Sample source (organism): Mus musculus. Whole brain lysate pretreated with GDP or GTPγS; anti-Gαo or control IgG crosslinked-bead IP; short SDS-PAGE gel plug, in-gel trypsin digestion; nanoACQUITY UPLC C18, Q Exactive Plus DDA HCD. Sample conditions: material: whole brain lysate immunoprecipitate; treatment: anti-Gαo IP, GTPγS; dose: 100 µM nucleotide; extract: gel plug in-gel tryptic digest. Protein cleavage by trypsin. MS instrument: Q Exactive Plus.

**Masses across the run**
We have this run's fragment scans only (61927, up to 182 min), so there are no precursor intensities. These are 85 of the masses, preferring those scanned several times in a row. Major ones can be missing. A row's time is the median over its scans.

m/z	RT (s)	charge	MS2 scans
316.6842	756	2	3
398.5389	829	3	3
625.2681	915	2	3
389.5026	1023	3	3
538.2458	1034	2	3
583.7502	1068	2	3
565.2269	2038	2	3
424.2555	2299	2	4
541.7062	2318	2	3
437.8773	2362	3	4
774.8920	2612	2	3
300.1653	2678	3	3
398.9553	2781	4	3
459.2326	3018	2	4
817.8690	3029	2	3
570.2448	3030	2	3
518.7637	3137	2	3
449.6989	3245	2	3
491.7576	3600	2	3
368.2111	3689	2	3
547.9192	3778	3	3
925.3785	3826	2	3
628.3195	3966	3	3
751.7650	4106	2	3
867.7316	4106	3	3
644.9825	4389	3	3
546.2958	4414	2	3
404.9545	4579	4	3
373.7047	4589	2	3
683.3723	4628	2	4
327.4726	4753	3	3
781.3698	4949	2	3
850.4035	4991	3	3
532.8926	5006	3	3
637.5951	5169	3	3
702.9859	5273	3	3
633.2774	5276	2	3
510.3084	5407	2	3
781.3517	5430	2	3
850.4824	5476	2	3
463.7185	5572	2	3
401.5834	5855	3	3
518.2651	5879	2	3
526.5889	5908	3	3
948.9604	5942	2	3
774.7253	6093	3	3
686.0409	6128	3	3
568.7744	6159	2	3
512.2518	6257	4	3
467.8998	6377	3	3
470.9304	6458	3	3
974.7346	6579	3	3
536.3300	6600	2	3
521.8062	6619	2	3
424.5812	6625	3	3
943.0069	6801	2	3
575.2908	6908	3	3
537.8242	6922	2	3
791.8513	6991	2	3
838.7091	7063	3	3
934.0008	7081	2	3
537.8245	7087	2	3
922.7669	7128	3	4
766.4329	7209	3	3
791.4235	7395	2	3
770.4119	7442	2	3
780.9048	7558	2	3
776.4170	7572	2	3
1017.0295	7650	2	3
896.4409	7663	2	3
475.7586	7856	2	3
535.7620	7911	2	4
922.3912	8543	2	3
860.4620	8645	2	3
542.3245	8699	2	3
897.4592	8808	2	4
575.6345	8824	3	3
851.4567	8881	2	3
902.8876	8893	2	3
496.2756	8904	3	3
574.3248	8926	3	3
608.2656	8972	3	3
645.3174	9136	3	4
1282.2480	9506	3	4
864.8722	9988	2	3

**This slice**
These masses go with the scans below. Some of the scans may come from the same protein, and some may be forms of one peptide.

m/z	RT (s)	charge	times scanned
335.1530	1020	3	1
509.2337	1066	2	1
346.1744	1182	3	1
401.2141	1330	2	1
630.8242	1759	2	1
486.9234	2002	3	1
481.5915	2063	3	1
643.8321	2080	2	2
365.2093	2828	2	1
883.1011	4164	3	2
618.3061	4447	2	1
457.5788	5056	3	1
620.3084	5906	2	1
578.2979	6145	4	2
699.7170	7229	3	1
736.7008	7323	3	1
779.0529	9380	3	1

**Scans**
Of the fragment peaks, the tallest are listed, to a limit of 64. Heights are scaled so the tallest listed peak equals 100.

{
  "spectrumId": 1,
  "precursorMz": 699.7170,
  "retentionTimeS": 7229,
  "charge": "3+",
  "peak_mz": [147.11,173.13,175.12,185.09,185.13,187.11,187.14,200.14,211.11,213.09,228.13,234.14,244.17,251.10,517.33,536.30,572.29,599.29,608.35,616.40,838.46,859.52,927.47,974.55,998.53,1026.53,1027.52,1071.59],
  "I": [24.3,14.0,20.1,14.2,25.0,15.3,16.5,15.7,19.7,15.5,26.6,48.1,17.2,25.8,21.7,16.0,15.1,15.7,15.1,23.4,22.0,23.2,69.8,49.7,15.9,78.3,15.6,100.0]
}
Marked peaks: 147.11 = y(1) +K; 234.14 = y(2) +S; 517.33 = y(5) +ALV; 616.40 = y(6) +V; 859.52 = y(9) +GSV; 974.55 = y(10) +D; 1071.59 = y(11) +P; 536.30 = y(11)++; 228.13 = b(2) +LN; 927.47 = b(8); 1026.53 = b(9) +V; 211.11 = b(2)-NH3; 200.14 = a(2); 998.53 = a(9); 185.09 = PD-CO internal; 185.13 = AL internal; 187.11 = SV internal; 213.09 = PD internal
Best candidate: LNTVAHYQVPDGSVVALVSK
ID confidence: 90%
From: Plexin-A4 (Plxna4, Q80UG2)

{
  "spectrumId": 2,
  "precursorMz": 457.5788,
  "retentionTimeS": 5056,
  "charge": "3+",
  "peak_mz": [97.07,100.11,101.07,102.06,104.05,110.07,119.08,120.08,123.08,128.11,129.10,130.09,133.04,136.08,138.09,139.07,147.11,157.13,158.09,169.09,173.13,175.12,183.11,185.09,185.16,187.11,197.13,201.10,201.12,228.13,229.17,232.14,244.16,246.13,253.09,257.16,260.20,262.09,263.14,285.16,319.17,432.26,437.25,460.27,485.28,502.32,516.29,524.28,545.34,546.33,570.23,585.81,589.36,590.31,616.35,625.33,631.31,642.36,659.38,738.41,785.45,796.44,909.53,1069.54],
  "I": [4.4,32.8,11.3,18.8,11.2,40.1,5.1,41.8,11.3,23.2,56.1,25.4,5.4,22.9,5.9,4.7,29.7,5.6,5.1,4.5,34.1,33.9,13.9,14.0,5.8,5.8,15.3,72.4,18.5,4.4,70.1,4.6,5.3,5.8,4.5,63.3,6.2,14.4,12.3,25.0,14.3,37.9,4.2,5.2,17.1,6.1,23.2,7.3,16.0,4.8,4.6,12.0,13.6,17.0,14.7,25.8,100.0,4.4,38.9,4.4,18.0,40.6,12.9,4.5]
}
Marked peaks: 175.12 = y(1) +R; 232.14 = y(2) +G; 319.17 = y(3) +S; 432.26 = y(4) +L; 545.34 = y(5) +I; 659.38 = y(6) +N; 796.44 = y(7) +H; 909.53 = y(8) +I; 1069.54 = y(9) +C(cam); 585.81 = y(10)++ +T; 201.12 = b(2) +VT; 158.09 = y(1)-NH3; 642.36 = y(6)-NH3; 183.11 = b(2)-H2O; 173.13 = a(2); 110.07 = imm H; 133.04 = imm C(cam)
Best candidate: VTTC(cam)IHNILSGR
ID confidence: 99%
From: Oxysterol-binding protein-related protein 6 (Osbpl6, Q8BXR9)

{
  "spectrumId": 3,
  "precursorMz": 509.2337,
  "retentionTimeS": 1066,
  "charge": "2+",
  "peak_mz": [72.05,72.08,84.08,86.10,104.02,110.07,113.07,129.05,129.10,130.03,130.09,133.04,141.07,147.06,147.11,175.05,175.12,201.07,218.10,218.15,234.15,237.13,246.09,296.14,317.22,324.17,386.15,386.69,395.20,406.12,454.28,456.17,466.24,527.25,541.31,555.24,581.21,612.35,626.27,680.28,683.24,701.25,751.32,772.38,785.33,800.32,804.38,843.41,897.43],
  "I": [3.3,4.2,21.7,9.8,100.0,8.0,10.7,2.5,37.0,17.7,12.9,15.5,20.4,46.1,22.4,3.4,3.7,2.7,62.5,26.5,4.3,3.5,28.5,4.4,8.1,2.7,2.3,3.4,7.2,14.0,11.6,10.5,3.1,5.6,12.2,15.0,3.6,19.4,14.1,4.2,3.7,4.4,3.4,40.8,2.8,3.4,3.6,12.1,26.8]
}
Marked peaks: 147.11 = y(1) +K; 218.15 = y(2) +A; 317.22 = y(3) +V; 454.28 = y(4) +H; 541.31 = y(5) +S; 612.35 = y(6) +A; 772.38 = y(7) +C(cam); 386.69 = y(7)++; 843.41 = y(8) +A; 246.09 = b(2) +C(pam)A; 406.12 = b(3) +C(cam); 701.25 = b(6) +ASH; 800.32 = b(7) +V; 129.10 = y(1)-H2O; 130.09 = y(1)-NH3; 683.24 = b(6)-H2O; 147.06 = a(1); 218.10 = a(2); 237.13 = HV internal; 296.14 = ASH internal; 324.17 = SHV internal; 395.20 = ASHV internal; 456.17 = C(cam)ASH internal; 72.08 = imm V; 84.08 = imm K-NH3; 110.07 = imm H; 133.04 = imm C(cam)
Best candidate: C(pam)AC(cam)ASHVAK
ID confidence: 90%
From: Drebrin (Dbn1, Q9QXS6)

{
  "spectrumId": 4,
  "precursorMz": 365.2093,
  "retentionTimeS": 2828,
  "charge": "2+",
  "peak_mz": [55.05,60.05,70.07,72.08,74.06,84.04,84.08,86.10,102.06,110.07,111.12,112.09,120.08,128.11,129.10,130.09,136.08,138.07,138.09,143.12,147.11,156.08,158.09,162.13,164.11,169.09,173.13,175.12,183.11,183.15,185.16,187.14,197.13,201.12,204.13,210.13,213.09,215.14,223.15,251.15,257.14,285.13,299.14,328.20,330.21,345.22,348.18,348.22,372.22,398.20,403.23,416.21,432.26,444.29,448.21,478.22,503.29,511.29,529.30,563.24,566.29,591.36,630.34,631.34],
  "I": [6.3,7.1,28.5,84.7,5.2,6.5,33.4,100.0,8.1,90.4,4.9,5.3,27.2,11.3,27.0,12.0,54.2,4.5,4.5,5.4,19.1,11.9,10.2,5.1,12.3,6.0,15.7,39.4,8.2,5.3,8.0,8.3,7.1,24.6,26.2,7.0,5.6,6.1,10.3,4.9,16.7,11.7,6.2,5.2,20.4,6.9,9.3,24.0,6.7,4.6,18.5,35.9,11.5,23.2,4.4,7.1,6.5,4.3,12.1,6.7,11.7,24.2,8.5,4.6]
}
Marked peaks: 147.11 = y(1) +K; 204.13 = y(2) +G; 416.21 = y(4) +PD; 529.30 = y(5) +L; 630.34 = y(6) +T; 201.12 = b(2) +VT; 129.10 = y(1)-H2O; 130.09 = y(1)-NH3; 398.20 = y(4)-H2O; 511.29 = y(5)-H2O; 183.11 = b(2)-H2O; 173.13 = a(2); 70.07 = imm P; 72.08 = imm V; 74.06 = imm T; 84.08 = imm K-NH3; 86.10 = imm L/I
Best candidate: VTLPDGK
ID confidence: 85%
Other candidates: none of these (prob. 15%)
From: Threonine--tRNA ligase 1, cytoplasmic (Tars1, Q9D0R2)

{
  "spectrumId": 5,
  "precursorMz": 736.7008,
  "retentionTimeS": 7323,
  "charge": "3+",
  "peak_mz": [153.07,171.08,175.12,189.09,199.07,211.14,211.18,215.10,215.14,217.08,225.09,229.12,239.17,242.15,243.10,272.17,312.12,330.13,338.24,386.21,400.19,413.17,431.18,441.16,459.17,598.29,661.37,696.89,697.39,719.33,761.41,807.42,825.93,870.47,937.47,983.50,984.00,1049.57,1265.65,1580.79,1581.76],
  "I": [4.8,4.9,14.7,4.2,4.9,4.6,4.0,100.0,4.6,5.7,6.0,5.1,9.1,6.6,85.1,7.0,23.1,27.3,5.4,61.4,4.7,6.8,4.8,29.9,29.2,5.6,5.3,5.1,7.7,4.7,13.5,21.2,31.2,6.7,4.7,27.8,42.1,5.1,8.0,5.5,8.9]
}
Marked peaks: 175.12 = y(1) +R; 272.17 = y(2) +P; 386.21 = y(3) +N; 598.29 = y(5) +PD; 661.37 = y(12)++; 696.89 = y(13)++ +A; 761.41 = y(14)++ +E; 825.93 = y(15)++ +E; 983.50 = y(18)++ +SEV; 243.10 = b(2) +(+26)-SE; 330.13 = b(3) +S; 459.17 = b(4) +E; 225.09 = b(2)-H2O; 312.12 = b(3)-H2O; 441.16 = b(4)-H2O; 215.10 = a(2); 431.18 = a(4); 189.09 = ES-CO internal; 199.07 = ES-H2O internal; 217.08 = ES internal; 229.12 = EV internal; 697.39 = y(13)++ M+1; 984.00 = y(18)++ M+1
Best candidate: (+26)-SESEVEEAAAIIAQRPDNPR
ID confidence: 90%
From: Drebrin (Dbn1, Q9QXS6)

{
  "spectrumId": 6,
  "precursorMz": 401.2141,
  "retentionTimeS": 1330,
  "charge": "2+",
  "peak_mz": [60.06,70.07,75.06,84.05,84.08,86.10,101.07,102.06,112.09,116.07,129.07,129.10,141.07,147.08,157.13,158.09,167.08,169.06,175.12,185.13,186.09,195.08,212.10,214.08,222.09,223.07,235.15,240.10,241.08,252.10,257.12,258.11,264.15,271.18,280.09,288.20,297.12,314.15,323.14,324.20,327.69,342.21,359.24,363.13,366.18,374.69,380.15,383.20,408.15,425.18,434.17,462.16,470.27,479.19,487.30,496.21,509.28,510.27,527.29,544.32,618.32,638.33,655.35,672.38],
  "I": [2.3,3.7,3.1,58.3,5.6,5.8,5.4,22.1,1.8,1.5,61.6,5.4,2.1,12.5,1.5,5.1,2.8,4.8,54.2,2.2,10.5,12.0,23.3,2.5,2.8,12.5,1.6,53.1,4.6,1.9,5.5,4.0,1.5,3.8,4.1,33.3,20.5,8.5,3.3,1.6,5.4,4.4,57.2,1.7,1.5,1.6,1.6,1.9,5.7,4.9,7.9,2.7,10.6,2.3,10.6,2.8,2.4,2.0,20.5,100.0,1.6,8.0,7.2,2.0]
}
Marked peaks: 175.12 = y(1) +R; 288.20 = y(2) +L; 359.24 = y(3) +A; 487.30 = y(4) +Q; 544.32 = y(5) +G; 672.38 = y(6) +Q; 258.11 = b(2) +EQ; 158.09 = y(1)-NH3; 271.18 = y(2)-NH3; 342.21 = y(3)-NH3; 470.27 = y(4)-NH3; 527.29 = y(5)-NH3; 264.15 = y(5)-NH3++; 655.35 = y(6)-NH3; 240.10 = b(2)-H2O; 241.08 = b(2)-NH3; 297.12 = b(3)-H2O; 425.18 = b(4)-H2O; 496.21 = b(5)-H2O; 102.06 = a(1); 157.13 = AL-CO internal; 185.13 = AL internal; 186.09 = QG internal; 257.12 = GQA internal; 314.15 = QGQ internal; 84.05 = imm E-H2O; 86.10 = imm L/I; 101.07 = imm Q; 112.09 = imm R-NH3
Best candidate: EQGQALR
ID confidence: 99%
From: Excitatory amino acid transporter 1 (Slc1a3, P56564)

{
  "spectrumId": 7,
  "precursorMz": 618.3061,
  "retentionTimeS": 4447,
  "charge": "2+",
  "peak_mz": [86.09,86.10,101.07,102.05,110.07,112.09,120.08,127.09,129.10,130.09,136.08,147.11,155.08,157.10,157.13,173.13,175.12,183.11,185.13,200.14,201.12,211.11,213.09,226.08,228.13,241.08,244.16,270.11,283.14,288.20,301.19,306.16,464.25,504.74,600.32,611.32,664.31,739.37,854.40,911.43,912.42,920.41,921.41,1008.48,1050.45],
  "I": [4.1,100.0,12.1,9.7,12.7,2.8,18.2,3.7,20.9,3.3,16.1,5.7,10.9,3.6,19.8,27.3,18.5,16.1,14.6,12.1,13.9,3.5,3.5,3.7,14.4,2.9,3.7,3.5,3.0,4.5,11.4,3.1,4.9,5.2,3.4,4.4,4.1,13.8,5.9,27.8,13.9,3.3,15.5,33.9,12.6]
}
Marked peaks: 147.11 = y(1) +K; 244.16 = y(2) +P; 301.19 = y(3) +G; 464.25 = y(4) +Y; 611.32 = y(5) +F; 739.37 = y(7) +GA; 854.40 = y(8) +D; 911.43 = y(9) +G; 1008.48 = y(10) +P; 504.74 = y(10)++; 228.13 = b(2) +LN; 129.10 = y(1)-H2O; 130.09 = y(1)-NH3; 211.11 = b(2)-NH3; 200.14 = a(2); 127.09 = PG-CO internal; 155.08 = PG internal; 270.11 = PGD internal; 86.10 = imm L/I; 120.08 = imm F; 136.08 = imm Y
Best candidate: LNPGDGAFYGPK
ID confidence: 70%
Other candidates: INPGDGAFYGPK (prob. 30%)
I/L variants: identical fragment masses.
From: Threonine--tRNA ligase 1, cytoplasmic (Tars1, Q9D0R2) (or a close relative)

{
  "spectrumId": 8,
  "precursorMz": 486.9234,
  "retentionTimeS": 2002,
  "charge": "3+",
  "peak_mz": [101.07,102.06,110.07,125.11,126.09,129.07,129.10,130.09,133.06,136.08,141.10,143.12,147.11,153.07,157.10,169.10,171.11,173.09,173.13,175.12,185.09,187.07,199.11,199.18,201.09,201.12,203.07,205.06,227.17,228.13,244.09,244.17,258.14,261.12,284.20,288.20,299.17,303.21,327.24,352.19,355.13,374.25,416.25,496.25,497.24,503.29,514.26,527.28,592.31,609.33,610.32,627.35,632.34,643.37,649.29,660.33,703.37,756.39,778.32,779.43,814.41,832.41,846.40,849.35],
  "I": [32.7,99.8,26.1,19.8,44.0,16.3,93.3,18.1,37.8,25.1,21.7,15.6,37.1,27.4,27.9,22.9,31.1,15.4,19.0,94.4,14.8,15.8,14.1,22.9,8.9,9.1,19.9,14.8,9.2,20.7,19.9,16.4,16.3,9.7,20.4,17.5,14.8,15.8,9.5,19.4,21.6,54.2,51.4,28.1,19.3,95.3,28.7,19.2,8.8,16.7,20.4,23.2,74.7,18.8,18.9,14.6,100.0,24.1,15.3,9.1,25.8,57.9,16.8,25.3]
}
Marked peaks: 175.12 = y(1) +R; 303.21 = y(2) +K; 374.25 = y(3) +A; 503.29 = y(4) +E; 632.34 = y(5) +E; 703.37 = y(6) +A; 352.19 = y(6)++; 832.41 = y(7) +E; 171.11 = b(1) +(ac)-K; 299.17 = b(2) +Q; 514.26 = b(4) +QS; 627.35 = b(5) +L; 756.39 = b(6) +E; 814.41 = y(7)-H2O; 496.25 = b(4)-H2O; 497.24 = b(4)-NH3; 609.33 = b(5)-H2O; 610.32 = b(5)-NH3; 143.12 = a(1); 173.09 = EA-CO internal; 173.13 = SL-CO internal; 201.09 = EA internal; 201.12 = SL internal; 101.07 = imm Q; 102.06 = imm E
Best candidate: (ac)-KQQSLEAEEAKR
ID confidence: 80%
Other candidates: none of these (prob. 20%)
From: Drebrin (Dbn1, Q9QXS6), if the peptide is right

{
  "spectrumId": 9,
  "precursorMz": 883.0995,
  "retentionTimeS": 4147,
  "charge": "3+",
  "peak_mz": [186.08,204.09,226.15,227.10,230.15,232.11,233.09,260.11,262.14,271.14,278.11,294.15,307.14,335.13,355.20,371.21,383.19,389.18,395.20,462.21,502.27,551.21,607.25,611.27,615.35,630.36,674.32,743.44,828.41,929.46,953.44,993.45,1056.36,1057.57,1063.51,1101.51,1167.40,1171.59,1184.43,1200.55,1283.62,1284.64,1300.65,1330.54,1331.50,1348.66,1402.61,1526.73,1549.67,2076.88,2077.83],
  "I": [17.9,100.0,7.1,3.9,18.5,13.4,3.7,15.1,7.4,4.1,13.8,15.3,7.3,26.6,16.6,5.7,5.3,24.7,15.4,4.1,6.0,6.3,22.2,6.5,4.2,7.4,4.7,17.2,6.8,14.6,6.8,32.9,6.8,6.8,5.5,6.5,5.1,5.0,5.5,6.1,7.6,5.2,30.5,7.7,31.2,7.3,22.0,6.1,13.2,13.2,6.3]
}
Marked peaks: 294.15 = y(2) +KM(ox); 395.20 = y(3) +T; 611.27 = y(5) +SE; 993.45 = y(9); 674.32 = y(12)++ +PEK; 226.15 = b(2) +KP; 630.36 = b(5) +YQL; 743.44 = b(6) +I; 1057.57 = b(9) +AQD; 1171.59 = b(10) +N; 1300.65 = b(11) +E; 1526.73 = b(13) +PE; 230.15 = y(2)-CH4SO; 929.46 = y(9)-CH4SO; 371.21 = b(3)-H2O; 1283.62 = b(11)-NH3; 355.20 = PEK internal; 383.19 = PVAD internal; 389.18 = PYQ internal; 502.27 = PYQL internal; 615.35 = PYQLI internal
Best candidate: KPYQLIAQDNEPEKPVADSETKM(ox)
ID confidence: 99%
From: Excitatory amino acid transporter 1 (Slc1a3, P56564)

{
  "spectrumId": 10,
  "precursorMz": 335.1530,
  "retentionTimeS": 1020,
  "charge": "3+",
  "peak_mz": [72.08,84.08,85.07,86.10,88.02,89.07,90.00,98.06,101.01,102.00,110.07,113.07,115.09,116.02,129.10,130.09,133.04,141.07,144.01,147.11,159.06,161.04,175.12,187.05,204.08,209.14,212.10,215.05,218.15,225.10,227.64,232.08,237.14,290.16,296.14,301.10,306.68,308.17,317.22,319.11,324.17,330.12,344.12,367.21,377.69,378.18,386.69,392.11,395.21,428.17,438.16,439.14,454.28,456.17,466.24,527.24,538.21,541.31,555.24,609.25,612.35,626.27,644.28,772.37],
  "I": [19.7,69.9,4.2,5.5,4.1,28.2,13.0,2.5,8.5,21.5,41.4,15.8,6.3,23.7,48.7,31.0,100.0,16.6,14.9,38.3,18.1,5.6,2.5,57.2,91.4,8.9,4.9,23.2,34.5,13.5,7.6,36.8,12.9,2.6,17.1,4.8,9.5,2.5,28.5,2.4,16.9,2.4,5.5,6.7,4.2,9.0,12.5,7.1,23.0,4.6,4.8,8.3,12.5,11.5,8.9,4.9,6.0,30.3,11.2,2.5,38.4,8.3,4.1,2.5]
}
Compared with scan 3, the neutral mass is about 14.02 Da lighter. Shared peaks include scan 3's y(1), y(2), y(3), y(4), y(5), y(6), y(7) and y(7)++. Shifted by that mass: that scan's b(2) to 232.08, b(3) to 392.11.
Marked peaks: 147.11 = y(1) +K; 218.15 = y(2) +A; 317.22 = y(3) +V; 454.28 = y(4) +H; 227.64 = y(4)++; 541.31 = y(5) +S; 612.35 = y(6) +A; 306.68 = y(6)++; 772.37 = y(7) +C(cam); 386.69 = y(7)++; 232.08 = b(2) +C(cam)A; 392.11 = b(3) +C(cam); 344.12 = b(6)++ +ASH; 129.10 = y(1)-H2O; 130.09 = y(1)-NH3; 377.69 = y(7)-H2O++; 378.18 = y(7)-NH3++; 133.04 = a(1); 204.08 = a(2); 209.14 = HV-CO internal; 225.10 = SH internal; 237.14 = HV internal; 296.14 = ASH internal; 301.10 = C(cam)AS-H2O internal; 308.17 = HVA internal; 319.11 = C(cam)AS internal; 324.17 = SHV internal; 395.21 = ASHV internal; 456.17 = C(cam)ASH internal; 72.08 = imm V; 84.08 = imm K-NH3; 110.07 = imm H
Best candidate: C(cam)AC(cam)ASHVAK
ID confidence: 99%
From: Drebrin (Dbn1, Q9QXS6)

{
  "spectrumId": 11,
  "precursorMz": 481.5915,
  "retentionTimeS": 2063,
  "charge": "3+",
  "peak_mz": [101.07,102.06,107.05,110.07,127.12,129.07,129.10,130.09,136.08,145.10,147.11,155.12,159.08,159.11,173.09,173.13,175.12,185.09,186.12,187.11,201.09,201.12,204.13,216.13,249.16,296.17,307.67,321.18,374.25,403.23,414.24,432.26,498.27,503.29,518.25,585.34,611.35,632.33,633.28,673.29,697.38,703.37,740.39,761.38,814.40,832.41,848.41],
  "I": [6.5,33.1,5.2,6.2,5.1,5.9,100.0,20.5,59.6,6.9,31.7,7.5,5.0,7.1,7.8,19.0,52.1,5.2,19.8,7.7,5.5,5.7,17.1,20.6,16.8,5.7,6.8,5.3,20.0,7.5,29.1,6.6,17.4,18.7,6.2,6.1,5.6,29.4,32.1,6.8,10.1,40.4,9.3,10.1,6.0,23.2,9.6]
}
Marked peaks: 175.12 = y(1) +R; 374.25 = y(3) +AK; 503.29 = y(4) +E; 632.33 = y(5) +E; 703.37 = y(6) +A; 832.41 = y(7) +E; 155.12 = b(1) +(+26)-K; 498.27 = b(4) +QQS; 611.35 = b(5) +L; 740.39 = b(6) +E; 307.67 = y(5)-H2O++; 814.40 = y(7)-H2O; 127.12 = a(1); 101.07 = imm Q; 102.06 = imm E
Best candidate: (+26)-KQQSLEAEEAKR
ID confidence: 45%
Other candidates: none of these (prob. 55%)
From: Drebrin (Dbn1, Q9QXS6), if the peptide is right

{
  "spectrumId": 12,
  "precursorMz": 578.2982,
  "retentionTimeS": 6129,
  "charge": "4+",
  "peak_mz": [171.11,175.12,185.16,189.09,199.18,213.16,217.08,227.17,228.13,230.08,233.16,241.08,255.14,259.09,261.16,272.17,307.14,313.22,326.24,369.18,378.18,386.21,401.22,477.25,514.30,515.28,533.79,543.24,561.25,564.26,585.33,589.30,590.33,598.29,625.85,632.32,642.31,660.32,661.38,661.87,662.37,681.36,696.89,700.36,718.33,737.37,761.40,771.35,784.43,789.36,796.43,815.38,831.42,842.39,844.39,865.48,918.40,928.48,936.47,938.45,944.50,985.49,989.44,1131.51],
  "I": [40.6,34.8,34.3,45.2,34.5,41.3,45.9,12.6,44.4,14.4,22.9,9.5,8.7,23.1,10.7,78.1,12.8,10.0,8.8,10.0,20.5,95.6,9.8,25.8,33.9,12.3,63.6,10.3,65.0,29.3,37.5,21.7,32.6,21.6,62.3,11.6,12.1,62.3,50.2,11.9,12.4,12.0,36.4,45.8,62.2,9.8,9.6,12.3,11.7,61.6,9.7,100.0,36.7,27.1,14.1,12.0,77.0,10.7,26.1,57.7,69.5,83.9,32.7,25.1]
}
Against scan 5, this peptide measures about 102.08 Da heavier. Shared peaks include that scan's y(1), y(2), y(3), y(5), y(13)++ and y(14)++. Shifted by that mass: scan 5's b(4) to 561.25 (b(5) here).
Marked peaks: 175.12 = y(1) +R; 272.17 = y(2) +P; 386.21 = y(3) +N; 598.29 = y(5) +PD; 477.25 = y(8)++ +AQR; 533.79 = y(9)++ +I; 590.33 = y(10)++ +I; 625.85 = y(11)++ +A; 696.89 = y(13)++ +AA; 761.40 = y(14)++ +E; 561.25 = b(5); 660.32 = b(6) +V; 789.36 = b(7) +E; 918.40 = b(8) +E; 989.44 = b(9) +A; 1131.51 = b(11) +AA; 255.14 = y(2)-NH3; 737.37 = y(6)-NH3; 543.24 = b(5)-H2O; 771.35 = b(7)-H2O; 632.32 = a(6); 189.09 = SE-CO internal; 199.18 = II-CO internal; 217.08 = SE internal; 227.17 = II internal; 241.08 = EE-H2O internal; 259.09 = EE internal
Best candidate: KSESEVEEAAAIIAQRPDNPR
ID confidence: 99%
From: Drebrin (Dbn1, Q9QXS6)

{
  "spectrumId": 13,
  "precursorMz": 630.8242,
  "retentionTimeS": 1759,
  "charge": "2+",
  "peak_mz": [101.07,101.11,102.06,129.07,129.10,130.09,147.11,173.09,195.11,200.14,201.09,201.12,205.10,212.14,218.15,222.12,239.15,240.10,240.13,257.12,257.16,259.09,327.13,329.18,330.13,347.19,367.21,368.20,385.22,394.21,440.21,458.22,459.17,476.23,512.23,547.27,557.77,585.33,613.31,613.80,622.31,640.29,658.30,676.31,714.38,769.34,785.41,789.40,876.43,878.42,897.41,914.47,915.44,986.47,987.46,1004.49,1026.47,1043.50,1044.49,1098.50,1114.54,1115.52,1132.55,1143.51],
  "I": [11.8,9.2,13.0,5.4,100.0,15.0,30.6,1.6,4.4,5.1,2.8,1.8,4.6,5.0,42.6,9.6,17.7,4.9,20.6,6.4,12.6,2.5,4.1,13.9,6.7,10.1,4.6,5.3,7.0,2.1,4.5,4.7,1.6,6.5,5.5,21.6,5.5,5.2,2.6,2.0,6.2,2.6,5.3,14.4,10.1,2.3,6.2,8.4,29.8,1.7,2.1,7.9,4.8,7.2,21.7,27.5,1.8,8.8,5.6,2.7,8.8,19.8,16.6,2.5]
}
Marked peaks: 147.11 = y(1) +K; 218.15 = y(2) +A; 347.19 = y(3) +E; 476.23 = y(4) +E; 547.27 = y(5) +A; 676.31 = y(6) +E; 789.40 = y(7) +L; 876.43 = y(8) +S; 1004.49 = y(9) +Q; 1132.55 = y(10) +Q; 257.16 = b(2) +KQ; 385.22 = b(3) +Q; 585.33 = b(5) +SL; 714.38 = b(6) +E; 785.41 = b(7) +A; 1043.50 = b(9) +EE; 1114.54 = b(10) +A; 557.77 = b(10)++; 129.10 = y(1)-H2O; 130.09 = y(1)-NH3; 200.14 = y(2)-H2O; 201.12 = y(2)-NH3; 329.18 = y(3)-H2O; 458.22 = y(4)-H2O; 658.30 = y(6)-H2O; 986.47 = y(9)-H2O; 987.46 = y(9)-NH3; 1115.52 = y(10)-NH3; 239.15 = b(2)-H2O; 240.13 = b(2)-NH3; 367.21 = b(3)-H2O; 368.20 = b(3)-NH3; 1026.47 = b(9)-NH3; 101.11 = a(1); 622.31 = precursor-NH3++; 173.09 = EA-CO internal; 201.09 = EA internal; 257.12 = QQ internal; 259.09 = EE internal; 330.13 = EAE internal; 459.17 = EAEE internal; 101.07 = imm Q; 102.06 = imm E
Best candidate: KQQSLEAEEAK
ID confidence: 99%
From: Drebrin (Dbn1, Q9QXS6)

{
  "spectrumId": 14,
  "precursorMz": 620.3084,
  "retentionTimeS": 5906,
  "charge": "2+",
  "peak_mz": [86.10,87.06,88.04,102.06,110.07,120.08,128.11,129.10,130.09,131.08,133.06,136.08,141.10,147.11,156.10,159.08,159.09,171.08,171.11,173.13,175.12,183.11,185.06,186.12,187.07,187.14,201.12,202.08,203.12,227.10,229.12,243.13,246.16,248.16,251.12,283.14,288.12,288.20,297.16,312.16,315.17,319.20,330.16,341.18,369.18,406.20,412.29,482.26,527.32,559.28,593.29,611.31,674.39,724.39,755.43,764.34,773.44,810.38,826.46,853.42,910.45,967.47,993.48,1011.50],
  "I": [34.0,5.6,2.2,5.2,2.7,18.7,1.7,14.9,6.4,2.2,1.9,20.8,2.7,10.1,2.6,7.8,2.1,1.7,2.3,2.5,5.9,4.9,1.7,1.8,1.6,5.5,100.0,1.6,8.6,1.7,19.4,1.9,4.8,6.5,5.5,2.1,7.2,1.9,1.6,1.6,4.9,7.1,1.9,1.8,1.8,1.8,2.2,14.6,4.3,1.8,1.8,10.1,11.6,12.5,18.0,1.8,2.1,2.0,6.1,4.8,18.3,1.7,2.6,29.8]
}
Marked peaks: 147.11 = y(1) +K; 248.16 = y(2) +T; 319.20 = y(3) +A; 482.26 = y(4) +Y; 611.31 = y(5) +E; 724.39 = y(6) +L; 853.42 = y(7) +E; 910.45 = y(8) +G; 1011.50 = y(9) +T; 229.12 = b(2) +DI; 330.16 = b(3) +T; 129.10 = y(1)-H2O; 130.09 = y(1)-NH3; 593.29 = y(5)-H2O; 297.16 = y(5)-H2O++; 993.48 = y(9)-H2O; 312.16 = b(3)-H2O; 369.18 = b(4)-H2O; 88.04 = a(1); 201.12 = a(2); 131.08 = TG-CO internal; 159.08 = TG internal; 187.07 = GE internal; 243.13 = EL internal; 288.12 = TGE internal; 406.20 = LEY internal; 86.10 = imm L/I; 102.06 = imm E; 136.08 = imm Y
Best candidate: DITGELEYATK
ID confidence: 99%
From: PITH domain-containing protein 1 (Pithd1, Q8BWR2)

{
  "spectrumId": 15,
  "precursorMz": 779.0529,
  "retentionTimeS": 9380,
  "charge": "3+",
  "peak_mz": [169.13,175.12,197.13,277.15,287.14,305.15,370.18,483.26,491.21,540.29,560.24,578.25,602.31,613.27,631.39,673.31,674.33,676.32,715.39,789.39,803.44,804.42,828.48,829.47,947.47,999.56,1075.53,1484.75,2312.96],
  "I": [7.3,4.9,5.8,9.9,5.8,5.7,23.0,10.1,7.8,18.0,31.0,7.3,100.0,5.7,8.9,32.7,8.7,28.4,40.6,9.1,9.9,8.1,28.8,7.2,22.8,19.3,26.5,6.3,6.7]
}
Marked peaks: 602.31 = y(6); 715.39 = y(7) +I; 828.48 = y(8) +L; 305.15 = b(2) +(ac)-VY; 491.21 = b(4) +EG; 578.25 = b(5) +S; 804.42 = b(7) +IL; 287.14 = b(2)-H2O; 560.24 = b(5)-H2O; 673.31 = b(6)-H2O; 277.15 = a(2)
Best candidate: (ac)-VYEGSILEADC(cam)DILIPAASEK
ID confidence: 40%
Other candidates: none of these (prob. 60%)
From: Glutamate dehydrogenase 1, mitochondrial (Glud1, P26443), if the peptide is right

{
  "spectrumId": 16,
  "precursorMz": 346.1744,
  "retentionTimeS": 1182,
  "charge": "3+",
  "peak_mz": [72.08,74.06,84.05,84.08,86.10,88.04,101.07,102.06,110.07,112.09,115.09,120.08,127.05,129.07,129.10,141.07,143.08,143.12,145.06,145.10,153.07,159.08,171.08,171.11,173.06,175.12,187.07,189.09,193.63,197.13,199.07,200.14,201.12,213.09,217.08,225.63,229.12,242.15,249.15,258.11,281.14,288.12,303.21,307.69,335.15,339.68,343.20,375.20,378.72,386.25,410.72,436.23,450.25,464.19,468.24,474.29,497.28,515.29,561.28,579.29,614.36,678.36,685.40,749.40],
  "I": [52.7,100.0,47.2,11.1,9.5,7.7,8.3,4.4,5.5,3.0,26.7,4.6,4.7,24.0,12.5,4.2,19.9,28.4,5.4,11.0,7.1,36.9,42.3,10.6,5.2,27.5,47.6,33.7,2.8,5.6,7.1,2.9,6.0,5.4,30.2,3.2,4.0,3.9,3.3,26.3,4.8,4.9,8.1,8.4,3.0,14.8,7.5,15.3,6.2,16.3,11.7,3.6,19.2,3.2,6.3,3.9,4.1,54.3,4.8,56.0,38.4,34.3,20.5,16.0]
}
Marked peaks: 175.12 = y(1) +R; 303.21 = y(2) +K; 450.25 = y(3) +M(ox); 225.63 = y(3)++; 579.29 = y(4) +E; 678.36 = y(5) +V; 339.68 = y(5)++; 749.40 = y(6) +A; 375.20 = y(6)++; 410.72 = y(7)++ +A; 468.24 = y(8)++ +D; 217.08 = b(2) +TD; 288.12 = b(3) +A; 386.25 = y(3)-CH4SO; 193.63 = y(3)-CH4SO++; 515.29 = y(4)-CH4SO; 561.28 = y(4)-H2O; 281.14 = y(4)-H2O++; 614.36 = y(5)-CH4SO; 307.69 = y(5)-CH4SO++; 685.40 = y(6)-CH4SO; 343.20 = y(6)-CH4SO++; 378.72 = y(7)-CH4SO++; 436.23 = y(8)-CH4SO++; 199.07 = b(2)-H2O; 74.06 = a(1); 189.09 = a(2); 115.09 = AA-CO internal; 143.08 = AA internal; 143.12 = AV-CO internal; 159.08 = DA-CO internal; 171.11 = AV internal; 187.07 = DA internal; 201.12 = VE-CO internal; 229.12 = VE internal; 242.15 = AAV internal; 258.11 = DAA internal; 72.08 = imm V; 84.05 = imm E-H2O; 84.08 = imm K-NH3; 88.04 = imm D; 102.06 = imm E; 112.09 = imm R-NH3
Best candidate: TDAAVEM(ox)KR
ID confidence: 99%
From: Drebrin (Dbn1, Q9QXS6)

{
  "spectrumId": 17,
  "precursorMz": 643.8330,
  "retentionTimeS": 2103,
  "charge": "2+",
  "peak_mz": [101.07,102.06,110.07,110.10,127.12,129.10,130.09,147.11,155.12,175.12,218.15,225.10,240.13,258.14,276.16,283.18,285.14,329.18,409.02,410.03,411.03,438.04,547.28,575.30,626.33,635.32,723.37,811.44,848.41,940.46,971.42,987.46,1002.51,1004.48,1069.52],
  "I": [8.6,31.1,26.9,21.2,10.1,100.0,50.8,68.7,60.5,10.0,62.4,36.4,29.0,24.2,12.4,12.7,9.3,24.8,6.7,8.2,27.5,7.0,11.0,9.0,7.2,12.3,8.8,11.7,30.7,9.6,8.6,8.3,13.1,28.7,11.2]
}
Relative to scan 13, the neutral mass is about 26.02 Da heavier. The peaks in common include scan 13's y(1), y(2), y(5) and y(9). Shifted by that mass: scan 13's b(2) to 283.18, b(7) to 811.44, b(9) to 1069.52.
Marked peaks: 147.11 = y(1) +K; 218.15 = y(2) +A; 547.28 = y(5) +AEE; 1004.48 = y(9); 155.12 = b(1) +(+26)-K; 283.18 = b(2) +Q; 811.44 = b(7); 940.46 = b(8) +E; 1069.52 = b(9) +E; 129.10 = y(1)-H2O; 130.09 = y(1)-NH3; 329.18 = y(3)-H2O; 987.46 = y(9)-NH3; 723.37 = b(6)-NH3; 127.12 = a(1); 635.32 = precursor-NH3++; 101.07 = imm Q; 102.06 = imm E
Best candidate: (+26)-KQQSLEAEEAK
ID confidence: 80%
Other candidates: none of these (prob. 20%)
From: Drebrin (Dbn1, Q9QXS6), if the peptide is right

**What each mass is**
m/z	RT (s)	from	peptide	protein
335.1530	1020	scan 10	C(cam)AC(cam)ASHVAK	Dbn1
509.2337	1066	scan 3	C(pam)AC(cam)ASHVAK	Dbn1
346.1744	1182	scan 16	TDAAVEM(ox)KR	Dbn1
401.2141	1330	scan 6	EQGQALR	Slc1a3
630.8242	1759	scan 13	KQQSLEAEEAK	Dbn1
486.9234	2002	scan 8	(ac)-KQQSLEAEEAKR (uncertain)	Dbn1, if the peptide is right
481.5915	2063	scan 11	(+26)-KQQSLEAEEAKR (only a guess)	Dbn1, if the peptide is right
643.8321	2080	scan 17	(+26)-KQQSLEAEEAK (uncertain)	Dbn1, if the peptide is right
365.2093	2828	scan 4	VTLPDGK	Tars1
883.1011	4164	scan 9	KPYQLIAQDNEPEKPVADSETKM(ox)	Slc1a3
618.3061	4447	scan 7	LNPGDGAFYGPK (I or L uncertain)	Tars1 (or a close relative)
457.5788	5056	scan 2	VTTC(cam)IHNILSGR	Osbpl6
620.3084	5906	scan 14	DITGELEYATK	Pithd1
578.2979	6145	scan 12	KSESEVEEAAAIIAQRPDNPR	Dbn1
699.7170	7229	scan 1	LNTVAHYQVPDGSVVALVSK	Plxna4
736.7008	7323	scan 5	(+26)-SESEVEEAAAIIAQRPDNPR	Dbn1
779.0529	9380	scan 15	(ac)-VYEGSILEADC(cam)DILIPAASEK (only a guess)	Glud1, if the peptide is right

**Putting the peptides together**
- Scans 3, 5, 10, 12, 13 and 16: 5 peptides of Drebrin (Dbn1, Q9QXS6). These scans cover residues 96-104, 166-174, 238-248 and 271-291 of its 706 residues. Scans 8, 11 and 17 may belong here too.
- Scans 4 and 7: 2 peptides of Threonine--tRNA ligase 1, cytoplasmic (Tars1, Q9D0R2). These scans cover residues 84-90 and 531-542 of its 722 residues. 1 of the peptides could also come from a close relative.
- Scans 6 and 9: 2 peptides of Excitatory amino acid transporter 1 (Slc1a3, P56564). These scans cover residues 262-268 and 521-543 of its 543 residues.